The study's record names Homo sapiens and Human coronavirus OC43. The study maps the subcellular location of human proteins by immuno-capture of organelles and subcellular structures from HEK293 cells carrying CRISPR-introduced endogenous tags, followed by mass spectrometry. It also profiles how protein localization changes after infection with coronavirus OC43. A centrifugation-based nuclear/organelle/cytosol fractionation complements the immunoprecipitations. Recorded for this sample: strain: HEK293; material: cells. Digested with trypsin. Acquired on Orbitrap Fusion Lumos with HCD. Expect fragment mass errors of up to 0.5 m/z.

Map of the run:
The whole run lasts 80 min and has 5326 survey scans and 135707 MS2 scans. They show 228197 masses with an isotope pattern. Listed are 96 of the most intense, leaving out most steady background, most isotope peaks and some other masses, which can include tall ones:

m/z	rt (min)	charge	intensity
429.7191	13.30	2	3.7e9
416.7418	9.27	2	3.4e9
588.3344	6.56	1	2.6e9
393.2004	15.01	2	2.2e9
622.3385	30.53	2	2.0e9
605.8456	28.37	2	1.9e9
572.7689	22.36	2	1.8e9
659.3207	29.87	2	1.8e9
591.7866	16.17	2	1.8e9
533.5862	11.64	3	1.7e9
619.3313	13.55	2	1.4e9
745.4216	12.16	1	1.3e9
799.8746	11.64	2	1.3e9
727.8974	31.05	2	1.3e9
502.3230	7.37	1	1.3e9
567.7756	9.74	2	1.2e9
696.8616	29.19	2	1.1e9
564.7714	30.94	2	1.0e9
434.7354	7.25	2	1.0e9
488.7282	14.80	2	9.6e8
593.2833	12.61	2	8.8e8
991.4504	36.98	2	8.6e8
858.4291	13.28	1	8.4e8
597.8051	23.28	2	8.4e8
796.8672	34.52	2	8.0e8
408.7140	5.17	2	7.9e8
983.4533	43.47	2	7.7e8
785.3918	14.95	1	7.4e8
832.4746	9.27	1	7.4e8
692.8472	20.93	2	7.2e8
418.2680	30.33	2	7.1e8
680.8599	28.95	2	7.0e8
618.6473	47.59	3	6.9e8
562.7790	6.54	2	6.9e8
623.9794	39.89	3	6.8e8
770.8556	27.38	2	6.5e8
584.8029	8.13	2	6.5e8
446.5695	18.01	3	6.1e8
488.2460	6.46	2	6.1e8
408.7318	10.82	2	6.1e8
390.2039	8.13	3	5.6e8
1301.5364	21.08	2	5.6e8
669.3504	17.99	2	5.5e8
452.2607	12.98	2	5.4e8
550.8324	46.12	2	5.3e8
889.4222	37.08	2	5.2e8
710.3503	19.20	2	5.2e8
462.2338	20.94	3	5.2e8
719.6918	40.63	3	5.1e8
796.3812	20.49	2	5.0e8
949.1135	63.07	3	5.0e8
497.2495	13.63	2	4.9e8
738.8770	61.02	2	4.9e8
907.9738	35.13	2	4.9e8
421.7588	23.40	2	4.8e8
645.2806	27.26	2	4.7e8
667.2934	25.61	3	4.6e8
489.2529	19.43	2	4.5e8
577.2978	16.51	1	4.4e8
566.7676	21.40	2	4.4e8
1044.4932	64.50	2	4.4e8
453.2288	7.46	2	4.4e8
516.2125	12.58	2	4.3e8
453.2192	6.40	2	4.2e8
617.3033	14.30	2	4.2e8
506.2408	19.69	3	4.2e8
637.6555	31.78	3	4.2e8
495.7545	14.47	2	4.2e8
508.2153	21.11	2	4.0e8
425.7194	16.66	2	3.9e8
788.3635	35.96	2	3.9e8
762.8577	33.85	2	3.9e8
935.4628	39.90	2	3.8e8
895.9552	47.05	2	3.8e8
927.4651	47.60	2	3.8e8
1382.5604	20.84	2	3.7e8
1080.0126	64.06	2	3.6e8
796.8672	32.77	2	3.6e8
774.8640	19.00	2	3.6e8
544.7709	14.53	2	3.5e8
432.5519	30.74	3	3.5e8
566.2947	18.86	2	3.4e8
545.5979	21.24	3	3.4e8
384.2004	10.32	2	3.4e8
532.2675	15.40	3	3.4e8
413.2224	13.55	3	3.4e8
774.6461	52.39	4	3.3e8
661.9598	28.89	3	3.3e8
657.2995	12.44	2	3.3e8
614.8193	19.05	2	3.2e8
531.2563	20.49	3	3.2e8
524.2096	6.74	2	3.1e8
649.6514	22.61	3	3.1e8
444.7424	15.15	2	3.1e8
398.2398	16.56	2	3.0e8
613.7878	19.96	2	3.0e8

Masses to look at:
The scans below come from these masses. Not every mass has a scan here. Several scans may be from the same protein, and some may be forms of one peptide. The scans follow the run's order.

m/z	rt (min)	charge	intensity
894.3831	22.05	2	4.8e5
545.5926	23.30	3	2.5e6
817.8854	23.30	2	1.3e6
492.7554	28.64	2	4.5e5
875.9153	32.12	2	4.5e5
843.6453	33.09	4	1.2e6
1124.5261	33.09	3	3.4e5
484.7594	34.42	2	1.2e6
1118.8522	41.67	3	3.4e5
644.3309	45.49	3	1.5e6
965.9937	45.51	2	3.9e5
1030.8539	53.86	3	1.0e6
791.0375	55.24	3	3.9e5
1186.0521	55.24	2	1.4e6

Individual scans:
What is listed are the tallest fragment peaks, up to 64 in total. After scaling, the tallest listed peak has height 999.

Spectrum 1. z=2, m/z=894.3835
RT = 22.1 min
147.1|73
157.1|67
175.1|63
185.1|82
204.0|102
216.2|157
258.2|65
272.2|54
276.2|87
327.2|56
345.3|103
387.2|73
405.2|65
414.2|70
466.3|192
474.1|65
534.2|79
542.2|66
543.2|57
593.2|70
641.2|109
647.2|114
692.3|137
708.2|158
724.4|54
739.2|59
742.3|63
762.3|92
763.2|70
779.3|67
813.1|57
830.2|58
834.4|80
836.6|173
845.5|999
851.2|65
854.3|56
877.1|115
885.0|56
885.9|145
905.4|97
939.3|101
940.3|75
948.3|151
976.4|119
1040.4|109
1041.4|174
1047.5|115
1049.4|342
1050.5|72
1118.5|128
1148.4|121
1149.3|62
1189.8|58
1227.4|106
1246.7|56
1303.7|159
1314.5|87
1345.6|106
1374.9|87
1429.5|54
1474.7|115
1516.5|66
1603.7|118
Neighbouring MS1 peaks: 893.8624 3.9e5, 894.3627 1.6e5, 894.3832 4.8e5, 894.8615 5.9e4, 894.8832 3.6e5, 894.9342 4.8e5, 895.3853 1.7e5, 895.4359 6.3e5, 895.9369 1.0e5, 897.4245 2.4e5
Assigned peaks: {"147.1": "y1", "276.2": "y2", "405.2": "y3", "534.2": "y4", "647.2": "y5", "762.3": "y6", "948.3": "y8", "1049.4": "y9", "1148.4": "y10", "216.2": "b2", "345.3": "b3", "739.2": "b6", "692.3": "b12(2+)", "258.2": "y2-H2O", "387.2": "y3-H2O", "1345.6": "y12-H3PO4", "1474.7": "y13-H3PO4", "327.2": "b3-H2O", "414.2": "b4-H3PO4", "542.2": "b5-H3PO4", "641.2": "b6-H3PO4", "742.3": "b7-H3PO4", "708.2": "b13-H3PO4(2+)", "845.5": "parent-H3PO4(2+)", "1050.5": "y9 13C", "1149.3": "y10 13C"}
Suggested sequence: SKES(ph)QVTADDLEEEK
Estimated probability: 98%
Close rivals: none in contention

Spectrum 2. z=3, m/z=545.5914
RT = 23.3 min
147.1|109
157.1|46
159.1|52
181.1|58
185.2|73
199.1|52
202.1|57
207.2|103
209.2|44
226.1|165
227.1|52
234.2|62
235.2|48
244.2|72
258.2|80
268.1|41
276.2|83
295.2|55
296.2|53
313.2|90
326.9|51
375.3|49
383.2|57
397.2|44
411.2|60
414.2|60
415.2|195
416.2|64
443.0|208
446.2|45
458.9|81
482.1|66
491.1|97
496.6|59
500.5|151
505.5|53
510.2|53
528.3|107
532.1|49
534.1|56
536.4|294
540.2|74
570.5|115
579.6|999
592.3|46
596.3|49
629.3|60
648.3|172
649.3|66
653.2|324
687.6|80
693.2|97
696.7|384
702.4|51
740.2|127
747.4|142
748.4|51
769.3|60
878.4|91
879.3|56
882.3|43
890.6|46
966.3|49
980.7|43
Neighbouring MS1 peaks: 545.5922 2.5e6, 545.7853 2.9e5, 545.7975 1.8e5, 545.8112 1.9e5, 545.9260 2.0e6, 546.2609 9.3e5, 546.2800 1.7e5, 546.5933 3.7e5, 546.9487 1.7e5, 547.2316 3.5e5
Assigned peaks: {"147.1": "y1", "276.2": "y2", "375.3": "y3", "446.2": "y4", "648.3": "y6", "747.4": "y7", "443.0": "y8(2+)", "500.5": "y9(2+)", "579.6": "y11(2+)", "653.2": "y12(2+)", "696.7": "y13(2+)", "244.2": "b2", "258.2": "y2-H2O", "570.5": "y11-H2O(2+)", "226.1": "b2-H2O", "313.2": "b3-H2O", "649.3": "y6 13C", "748.4": "y7 13C"}
Suggested sequence: ENSFSADHVTTAVEK
Estimated probability: 99%
Close rivals: none in contention

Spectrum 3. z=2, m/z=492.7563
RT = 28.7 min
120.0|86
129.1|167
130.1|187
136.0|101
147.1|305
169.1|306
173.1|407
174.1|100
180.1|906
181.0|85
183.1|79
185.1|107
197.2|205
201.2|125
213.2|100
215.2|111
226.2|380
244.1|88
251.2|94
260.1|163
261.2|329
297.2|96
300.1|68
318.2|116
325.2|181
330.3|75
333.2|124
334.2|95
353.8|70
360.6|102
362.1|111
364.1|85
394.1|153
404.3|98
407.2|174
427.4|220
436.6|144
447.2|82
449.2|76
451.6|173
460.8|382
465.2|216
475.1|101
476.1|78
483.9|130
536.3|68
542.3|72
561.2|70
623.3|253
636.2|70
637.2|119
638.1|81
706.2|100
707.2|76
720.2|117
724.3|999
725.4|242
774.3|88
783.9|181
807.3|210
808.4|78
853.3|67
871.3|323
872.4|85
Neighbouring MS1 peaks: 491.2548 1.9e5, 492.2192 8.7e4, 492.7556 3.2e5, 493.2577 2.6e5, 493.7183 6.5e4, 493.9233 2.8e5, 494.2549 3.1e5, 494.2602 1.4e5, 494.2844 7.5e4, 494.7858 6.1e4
Assigned peaks: {"147.1": "y1", "260.1": "y2", "407.2": "y3", "536.3": "y4", "623.3": "y5", "724.3": "y6", "871.3": "y7", "261.2": "b2", "362.1": "b3", "449.2": "b4", "129.1": "y1-H2O", "353.8": "y6-H2O(2+)", "853.3": "y7-H2O", "561.2": "b5-NH3", "483.9": "parent-H2O(2+)", "120.0": "imm(F)", "725.4": "y6 13C", "872.4": "y7 13C"}
Suggested sequence: LM(ox)TSEFLK
Estimated probability: 99%
Close rivals: none in contention

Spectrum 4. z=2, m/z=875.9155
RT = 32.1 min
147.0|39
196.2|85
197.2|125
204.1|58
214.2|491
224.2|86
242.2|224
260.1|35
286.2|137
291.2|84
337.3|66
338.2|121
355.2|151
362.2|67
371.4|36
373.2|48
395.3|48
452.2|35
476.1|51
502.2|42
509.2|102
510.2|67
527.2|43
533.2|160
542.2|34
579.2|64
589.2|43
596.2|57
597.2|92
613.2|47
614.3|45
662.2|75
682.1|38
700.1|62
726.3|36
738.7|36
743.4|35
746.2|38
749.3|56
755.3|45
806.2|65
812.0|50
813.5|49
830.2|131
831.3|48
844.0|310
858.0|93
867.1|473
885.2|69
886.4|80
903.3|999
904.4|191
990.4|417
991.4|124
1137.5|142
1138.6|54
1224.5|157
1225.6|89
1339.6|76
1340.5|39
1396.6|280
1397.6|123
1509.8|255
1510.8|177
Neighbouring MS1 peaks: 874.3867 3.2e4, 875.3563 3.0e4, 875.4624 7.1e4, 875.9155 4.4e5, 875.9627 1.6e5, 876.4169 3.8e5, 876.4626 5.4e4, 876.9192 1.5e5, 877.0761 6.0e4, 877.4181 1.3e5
Assigned peaks: {"147.0": "y1", "204.1": "y2", "291.2": "y3", "362.2": "y4", "476.1": "y5", "533.2": "y6", "662.2": "y7", "749.3": "y8", "903.3": "y10", "452.2": "y10(2+)", "990.4": "y11", "1137.5": "y12", "1224.5": "y13", "1339.6": "y14", "1396.6": "y15", "1509.8": "y16", "755.3": "y16(2+)", "812.0": "y17(2+)", "242.2": "b2", "355.2": "b3", "527.2": "b5", "614.3": "b6", "886.4": "y10-NH3", "224.2": "b2-H2O", "337.3": "b3-H2O", "338.2": "b3-NH3", "395.3": "b4-NH3", "509.2": "b5-H2O", "596.2": "b6-H2O", "597.2": "b6-NH3", "743.4": "b7-H2O", "214.2": "a2", "867.1": "parent-H2O(2+)", "904.4": "y10 13C", "991.4": "y11 13C", "1138.6": "y12 13C", "1225.6": "y13 13C", "1340.5": "y14 13C", "1397.6": "y15 13C", "1510.8": "y16 13C"}
Suggested sequence: QILGDSFSPGSEGNASGK
Estimated probability: 99%
Close rivals: none in contention

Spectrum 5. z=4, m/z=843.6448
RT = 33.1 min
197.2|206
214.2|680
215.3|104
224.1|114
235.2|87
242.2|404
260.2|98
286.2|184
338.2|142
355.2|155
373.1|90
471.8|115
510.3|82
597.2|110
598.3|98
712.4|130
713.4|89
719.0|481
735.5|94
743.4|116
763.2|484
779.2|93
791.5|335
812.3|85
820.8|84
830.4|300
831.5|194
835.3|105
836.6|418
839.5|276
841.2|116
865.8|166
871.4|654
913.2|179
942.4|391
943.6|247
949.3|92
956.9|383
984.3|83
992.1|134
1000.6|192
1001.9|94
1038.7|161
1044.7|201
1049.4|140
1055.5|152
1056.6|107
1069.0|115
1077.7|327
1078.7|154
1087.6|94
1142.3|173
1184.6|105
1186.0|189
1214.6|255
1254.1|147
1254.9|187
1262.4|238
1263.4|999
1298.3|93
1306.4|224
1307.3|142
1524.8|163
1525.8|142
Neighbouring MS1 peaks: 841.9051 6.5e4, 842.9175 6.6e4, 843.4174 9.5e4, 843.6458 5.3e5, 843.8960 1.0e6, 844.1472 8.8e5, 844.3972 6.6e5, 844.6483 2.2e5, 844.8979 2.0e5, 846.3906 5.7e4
Assigned peaks: {"260.2": "y2", "712.4": "y6", "841.2": "y7", "942.4": "y8", "471.8": "y8(2+)", "1055.5": "y9", "1184.6": "y10", "1524.8": "y13", "763.2": "y13(2+)", "913.2": "y16(2+)", "956.9": "y17(2+)", "992.1": "y18(2+)", "1049.4": "y19(2+)", "1077.7": "y20(2+)", "719.0": "y20(3+)", "1142.3": "y21(2+)", "1186.0": "y22(2+)", "1262.4": "y24(2+)", "1306.4": "y25(2+)", "871.4": "y25(3+)", "949.3": "y27(3+)", "355.2": "b3", "224.1": "b2-H2O", "338.2": "b3-NH3", "510.3": "b5-NH3", "597.2": "b6-NH3", "743.4": "b7-H2O", "830.4": "b8-H2O", "214.2": "a2", "242.2": "b2 or y2-H2O", "839.5": "parent-H2O(4+)", "831.5": "b8-H2O 13C", "943.6": "y8 13C", "1056.6": "y9 13C", "1525.8": "y13 13C"}
Suggested sequence: QILGDSFSPGSEGNASGKDPNEEITENHNSLK
Estimated probability: 99%
Close rivals: none in contention

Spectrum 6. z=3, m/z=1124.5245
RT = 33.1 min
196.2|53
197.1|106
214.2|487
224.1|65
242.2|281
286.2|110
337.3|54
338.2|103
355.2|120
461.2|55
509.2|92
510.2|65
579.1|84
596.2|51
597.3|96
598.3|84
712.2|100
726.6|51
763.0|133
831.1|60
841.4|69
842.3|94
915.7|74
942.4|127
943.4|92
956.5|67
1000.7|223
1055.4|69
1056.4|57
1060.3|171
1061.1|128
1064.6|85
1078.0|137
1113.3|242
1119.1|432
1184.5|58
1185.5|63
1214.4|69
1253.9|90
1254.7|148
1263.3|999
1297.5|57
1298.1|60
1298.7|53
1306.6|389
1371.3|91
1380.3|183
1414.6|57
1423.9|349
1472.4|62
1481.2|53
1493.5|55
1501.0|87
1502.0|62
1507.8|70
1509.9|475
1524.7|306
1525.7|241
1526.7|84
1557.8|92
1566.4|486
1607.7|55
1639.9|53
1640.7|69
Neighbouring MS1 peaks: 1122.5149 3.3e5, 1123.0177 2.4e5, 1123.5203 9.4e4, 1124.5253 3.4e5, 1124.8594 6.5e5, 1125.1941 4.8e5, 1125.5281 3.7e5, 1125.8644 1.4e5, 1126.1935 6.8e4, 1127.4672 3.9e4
Same neutral mass as scan 5, in a different charge state and at about the same time. Recurring here: scan 5's y7, y8, y9, y10, y13, y13(2+), y17(2+) and y20(2+).
Assigned peaks: {"461.2": "y4", "598.3": "y5", "712.2": "y6", "841.4": "y7", "942.4": "y8", "1055.4": "y9", "1184.5": "y10", "1524.7": "y13", "763.0": "y13(2+)", "1639.9": "y14", "956.5": "y17(2+)", "1078.0": "y20(2+)", "1185.5": "y22(2+)", "1214.4": "y23(2+)", "842.3": "y24(3+)", "242.2": "b2", "355.2": "b3", "224.1": "b2-H2O", "337.3": "b3-H2O", "338.2": "b3-NH3", "509.2": "b5-H2O", "597.3": "b6-NH3", "214.2": "a2", "943.4": "y8 13C", "1056.4": "y9 13C", "1525.7": "y13 13C"}
Suggested sequence: QILGDSFSPGSEGNASGKDPNEEITENHNSLK
Estimated probability: 90%
Close rivals: none in contention

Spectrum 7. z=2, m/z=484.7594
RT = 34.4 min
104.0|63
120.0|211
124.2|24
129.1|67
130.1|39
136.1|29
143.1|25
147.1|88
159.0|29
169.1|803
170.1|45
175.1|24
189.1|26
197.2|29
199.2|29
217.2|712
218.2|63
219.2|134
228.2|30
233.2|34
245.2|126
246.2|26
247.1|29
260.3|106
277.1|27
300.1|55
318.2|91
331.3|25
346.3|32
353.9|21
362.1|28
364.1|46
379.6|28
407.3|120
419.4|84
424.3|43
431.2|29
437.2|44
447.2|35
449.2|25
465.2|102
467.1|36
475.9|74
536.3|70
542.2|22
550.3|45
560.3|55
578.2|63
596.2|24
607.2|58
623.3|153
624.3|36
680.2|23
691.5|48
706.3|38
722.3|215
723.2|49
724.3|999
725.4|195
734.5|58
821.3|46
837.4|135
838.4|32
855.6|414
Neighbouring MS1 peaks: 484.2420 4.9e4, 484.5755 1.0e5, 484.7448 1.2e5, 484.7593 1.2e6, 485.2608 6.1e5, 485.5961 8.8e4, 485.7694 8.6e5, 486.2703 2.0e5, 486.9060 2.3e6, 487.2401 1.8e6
Against scan 3, the neutral mass is about 15.99 Da lighter. Recurring here: that scan's y1, y2, y3, y4, y5 and y6. Moved by the same mass: scan 3's b2 to 245.2, b3 to 346.3, y7 to 855.6.
Assigned peaks: {"147.1": "y1", "260.3": "y2", "407.3": "y3", "536.3": "y4", "623.3": "y5", "724.3": "y6", "855.6": "y7", "245.2": "b2", "346.3": "b3", "129.1": "y1-H2O", "706.3": "y6-H2O", "837.4": "y7-H2O", "419.4": "y7-H2O(2+)", "217.2": "a2", "318.2": "a3", "104.0": "imm(M)", "120.0": "imm(F)", "624.3": "y5 13C", "725.4": "y6 13C"}
Suggested sequence: LMTSEFLK
Estimated probability: 99%
Close rivals: none in contention

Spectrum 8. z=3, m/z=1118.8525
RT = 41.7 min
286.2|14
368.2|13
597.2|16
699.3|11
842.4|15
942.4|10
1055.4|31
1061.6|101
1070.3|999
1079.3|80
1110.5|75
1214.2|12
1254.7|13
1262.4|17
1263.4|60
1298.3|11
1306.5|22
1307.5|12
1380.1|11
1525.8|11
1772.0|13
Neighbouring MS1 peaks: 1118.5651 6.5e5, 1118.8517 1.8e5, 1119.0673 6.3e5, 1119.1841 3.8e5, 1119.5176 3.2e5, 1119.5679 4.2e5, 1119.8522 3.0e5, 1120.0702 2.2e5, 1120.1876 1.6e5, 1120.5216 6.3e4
Assigned peaks: {"942.4": "y8", "1306.5": "y25(2+)", "597.2": "b6", "1070.3": "b31(3+)"}
Suggested sequence: (pyro)-QILGDSFSPGSEGNASGKDPNEEITENHNSLK
Estimated probability: 60%
Close rivals: none in contention

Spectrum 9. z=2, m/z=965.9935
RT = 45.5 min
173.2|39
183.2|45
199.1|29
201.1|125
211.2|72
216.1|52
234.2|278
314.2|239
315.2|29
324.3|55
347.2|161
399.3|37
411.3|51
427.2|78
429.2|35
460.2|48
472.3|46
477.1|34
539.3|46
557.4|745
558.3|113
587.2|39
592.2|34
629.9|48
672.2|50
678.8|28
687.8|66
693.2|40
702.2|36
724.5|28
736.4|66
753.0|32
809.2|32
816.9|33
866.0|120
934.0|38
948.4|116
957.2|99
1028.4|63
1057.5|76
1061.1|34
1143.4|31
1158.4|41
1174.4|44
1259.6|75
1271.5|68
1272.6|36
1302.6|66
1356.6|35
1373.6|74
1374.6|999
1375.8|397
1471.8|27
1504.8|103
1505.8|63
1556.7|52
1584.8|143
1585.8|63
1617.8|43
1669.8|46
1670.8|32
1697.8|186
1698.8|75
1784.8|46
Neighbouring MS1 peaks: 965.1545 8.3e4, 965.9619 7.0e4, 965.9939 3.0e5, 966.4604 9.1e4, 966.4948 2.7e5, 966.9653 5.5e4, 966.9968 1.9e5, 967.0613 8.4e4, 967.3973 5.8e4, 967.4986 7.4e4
Assigned peaks: {"234.2": "y2", "347.2": "y3", "460.2": "y4", "557.4": "y5", "629.9": "y11(2+)", "1373.6": "y12", "1504.8": "y13", "753.0": "y13(2+)", "1617.8": "y14", "866.0": "y15(2+)", "201.1": "b2", "314.2": "b3", "427.2": "b4", "558.3": "b5", "1259.6": "b11", "1374.6": "b12", "1471.8": "b13", "736.4": "b13(2+)", "1584.8": "b14", "1697.8": "b15", "1784.8": "b16", "216.1": "y2-H2O", "539.3": "y5-H2O", "183.2": "b2-H2O", "173.2": "a2", "399.3": "a4", "1556.7": "a14", "1669.8": "a15", "957.2": "parent-H2O(2+)", "1375.8": "b12 13C", "1505.8": "y13 13C", "1585.8": "b14 13C", "1698.8": "b15 13C"}
Suggested sequence: AELIMDDDRTVDPLLSK
Estimated probability: 99%
Close rivals: none in contention

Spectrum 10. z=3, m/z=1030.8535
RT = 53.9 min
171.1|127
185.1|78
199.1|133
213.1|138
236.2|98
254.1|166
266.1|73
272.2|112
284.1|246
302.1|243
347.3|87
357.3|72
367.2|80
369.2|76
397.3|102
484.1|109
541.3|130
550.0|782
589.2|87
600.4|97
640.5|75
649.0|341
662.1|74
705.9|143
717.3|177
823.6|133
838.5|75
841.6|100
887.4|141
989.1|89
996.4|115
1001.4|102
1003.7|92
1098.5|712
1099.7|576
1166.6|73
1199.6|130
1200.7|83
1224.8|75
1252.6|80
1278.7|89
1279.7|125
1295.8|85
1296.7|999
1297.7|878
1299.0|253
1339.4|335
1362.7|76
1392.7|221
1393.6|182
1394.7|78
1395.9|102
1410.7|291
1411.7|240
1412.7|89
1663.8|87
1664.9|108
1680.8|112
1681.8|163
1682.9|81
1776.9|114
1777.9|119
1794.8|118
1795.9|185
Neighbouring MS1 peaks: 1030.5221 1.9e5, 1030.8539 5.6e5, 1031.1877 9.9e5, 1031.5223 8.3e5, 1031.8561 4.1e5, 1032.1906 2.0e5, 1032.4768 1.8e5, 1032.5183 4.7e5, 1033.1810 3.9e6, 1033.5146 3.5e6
Assigned peaks: {"347.3": "y3", "589.2": "y5", "717.3": "y6", "1001.4": "y9", "1098.5": "y10", "550.0": "y10(2+)", "1199.6": "y11", "600.4": "y11(2+)", "1296.7": "y12", "649.0": "y12(2+)", "1680.8": "y16", "1166.6": "y22(2+)", "302.1": "b3", "1252.6": "b11", "1410.7": "b13", "1681.8": "b16", "841.6": "b16(2+)", "1794.8": "b17", "1278.7": "y12-H2O", "1279.7": "y12-NH3", "213.1": "b2-H2O", "284.1": "b3-H2O", "397.3": "b4-H2O", "1776.9": "b17-H2O", "1392.7": "y13-NH3 or b13-H2O", "1663.8": "y16-NH3 or b16-H2O", "1099.7": "y10 13C", "1200.7": "y11 13C", "1297.7": "y12 13C", "1411.7": "b13 13C", "1682.9": "b16 13C", "1777.9": "b17-H2O 13C"}
Suggested sequence: ETALSEELELHSAPSSLPTPNGIQLEAEK
Estimated probability: 99%
Close rivals: none in contention

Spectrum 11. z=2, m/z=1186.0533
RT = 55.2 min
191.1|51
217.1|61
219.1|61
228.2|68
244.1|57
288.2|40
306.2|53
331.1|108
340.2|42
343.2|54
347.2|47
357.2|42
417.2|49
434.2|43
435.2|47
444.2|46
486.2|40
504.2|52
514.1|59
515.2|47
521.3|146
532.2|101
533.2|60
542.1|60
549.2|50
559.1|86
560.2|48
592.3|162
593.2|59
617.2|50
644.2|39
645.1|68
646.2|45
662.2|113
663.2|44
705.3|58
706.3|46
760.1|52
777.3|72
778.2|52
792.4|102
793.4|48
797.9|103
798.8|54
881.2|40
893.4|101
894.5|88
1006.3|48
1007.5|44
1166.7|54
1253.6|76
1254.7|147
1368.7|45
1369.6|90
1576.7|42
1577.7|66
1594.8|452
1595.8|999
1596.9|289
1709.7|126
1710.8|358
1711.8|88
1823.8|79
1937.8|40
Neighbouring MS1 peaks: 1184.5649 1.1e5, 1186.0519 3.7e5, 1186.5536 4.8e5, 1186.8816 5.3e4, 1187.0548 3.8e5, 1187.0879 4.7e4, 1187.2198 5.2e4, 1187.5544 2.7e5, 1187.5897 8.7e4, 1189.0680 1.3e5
Assigned peaks: {"347.2": "y3", "434.2": "y4", "521.3": "y5", "592.3": "y6", "705.3": "y7", "792.4": "y8", "893.4": "y9", "1166.7": "y11", "1253.6": "y12", "1368.7": "y13", "1594.8": "y15", "797.9": "y15(2+)", "1709.7": "y16", "219.1": "b2", "306.2": "b3", "435.2": "b4", "549.2": "b5", "662.2": "b6", "777.3": "b7", "1937.8": "b18", "504.2": "y5-NH3", "1576.7": "y15-H2O", "1577.7": "y15-NH3", "288.2": "b3-H2O", "532.2": "b5-NH3", "644.2": "b6-H2O", "645.1": "b6-NH3", "760.1": "b7-NH3", "191.1": "a2", "593.2": "y6 13C", "663.2": "b6 13C", "793.4": "y8 13C"}
Suggested sequence: AFSENLDPEDSC(cam)LTSLASSSLK
Estimated probability: 99%
Close rivals: none in contention

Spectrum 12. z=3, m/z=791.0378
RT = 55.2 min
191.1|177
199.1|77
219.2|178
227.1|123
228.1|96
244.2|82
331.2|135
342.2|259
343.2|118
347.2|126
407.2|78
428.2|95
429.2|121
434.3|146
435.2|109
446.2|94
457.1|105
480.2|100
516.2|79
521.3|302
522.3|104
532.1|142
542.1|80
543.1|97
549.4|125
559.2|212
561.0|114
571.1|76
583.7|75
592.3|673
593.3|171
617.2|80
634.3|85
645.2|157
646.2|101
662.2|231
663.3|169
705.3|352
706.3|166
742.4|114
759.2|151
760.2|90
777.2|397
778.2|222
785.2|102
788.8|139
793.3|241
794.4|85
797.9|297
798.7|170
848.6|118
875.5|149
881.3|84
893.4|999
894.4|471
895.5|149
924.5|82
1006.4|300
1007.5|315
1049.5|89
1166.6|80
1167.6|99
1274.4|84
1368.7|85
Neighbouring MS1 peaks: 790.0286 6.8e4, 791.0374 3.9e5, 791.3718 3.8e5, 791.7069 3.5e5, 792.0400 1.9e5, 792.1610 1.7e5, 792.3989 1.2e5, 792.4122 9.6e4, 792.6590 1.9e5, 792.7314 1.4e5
Same neutral mass as scan 11, at another charge and at about the same time. The peaks in common include that scan's y4, y5, y6, y7, y9, y11, y13 and y15(2+).
Assigned peaks: {"347.2": "y3", "434.3": "y4", "521.3": "y5", "592.3": "y6", "705.3": "y7", "893.4": "y9", "1006.4": "y10", "1166.6": "y11", "583.7": "y11(2+)", "1368.7": "y13", "797.9": "y15(2+)", "219.2": "b2", "662.2": "b6", "777.2": "b7", "875.5": "y9-H2O", "532.1": "b5-NH3", "645.2": "b6-NH3", "759.2": "b7-H2O", "881.3": "b16-H2O(2+)", "191.1": "a2", "407.2": "a4", "785.2": "parent-H2O(3+)", "522.3": "y5 13C", "593.3": "y6 13C", "706.3": "y7 13C", "760.2": "b7-H2O 13C", "778.2": "b7 13C", "894.4": "y9 13C"}
Suggested sequence: AFSENLDPEDSC(cam)LTSLASSSLK
Estimated probability: 99%
Close rivals: none in contention

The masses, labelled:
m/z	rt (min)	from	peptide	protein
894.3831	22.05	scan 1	SKES(ph)QVTADDLEEEK	MAP9
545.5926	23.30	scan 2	ENSFSADHVTTAVEK	MAP9
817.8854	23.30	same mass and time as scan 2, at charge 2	ENSFSADHVTTAVEK	MAP9
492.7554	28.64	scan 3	LM(ox)TSEFLK	MAP9
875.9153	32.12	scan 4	QILGDSFSPGSEGNASGK	MAP9
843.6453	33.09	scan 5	QILGDSFSPGSEGNASGKDPNEEITENHNSLK	MAP9
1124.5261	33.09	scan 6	QILGDSFSPGSEGNASGKDPNEEITENHNSLK	MAP9
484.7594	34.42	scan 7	LMTSEFLK	MAP9
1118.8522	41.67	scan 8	(pyro)-QILGDSFSPGSEGNASGKDPNEEITENHNSLK (uncertain)	MAP9, if the peptide is right
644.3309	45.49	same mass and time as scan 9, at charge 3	AELIMDDDRTVDPLLSK	MAP9
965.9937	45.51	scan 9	AELIMDDDRTVDPLLSK	MAP9
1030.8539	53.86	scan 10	ETALSEELELHSAPSSLPTPNGIQLEAEK	MAP9
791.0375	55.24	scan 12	AFSENLDPEDSC(cam)LTSLASSSLK	MAP9
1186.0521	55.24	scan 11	AFSENLDPEDSC(cam)LTSLASSSLK	MAP9

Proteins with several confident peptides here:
- Scans 1, 2, 3, 4, 5, 6, 7, 9, 10, 11 and 12: 8 peptides of Microtubule-associated protein 9 (MAP9, Q49MG5). These scans cover residues 198-226, 228-281, 287-316, 319-335 and 375-382 of its 647 residues. Scan 8 may belong here too.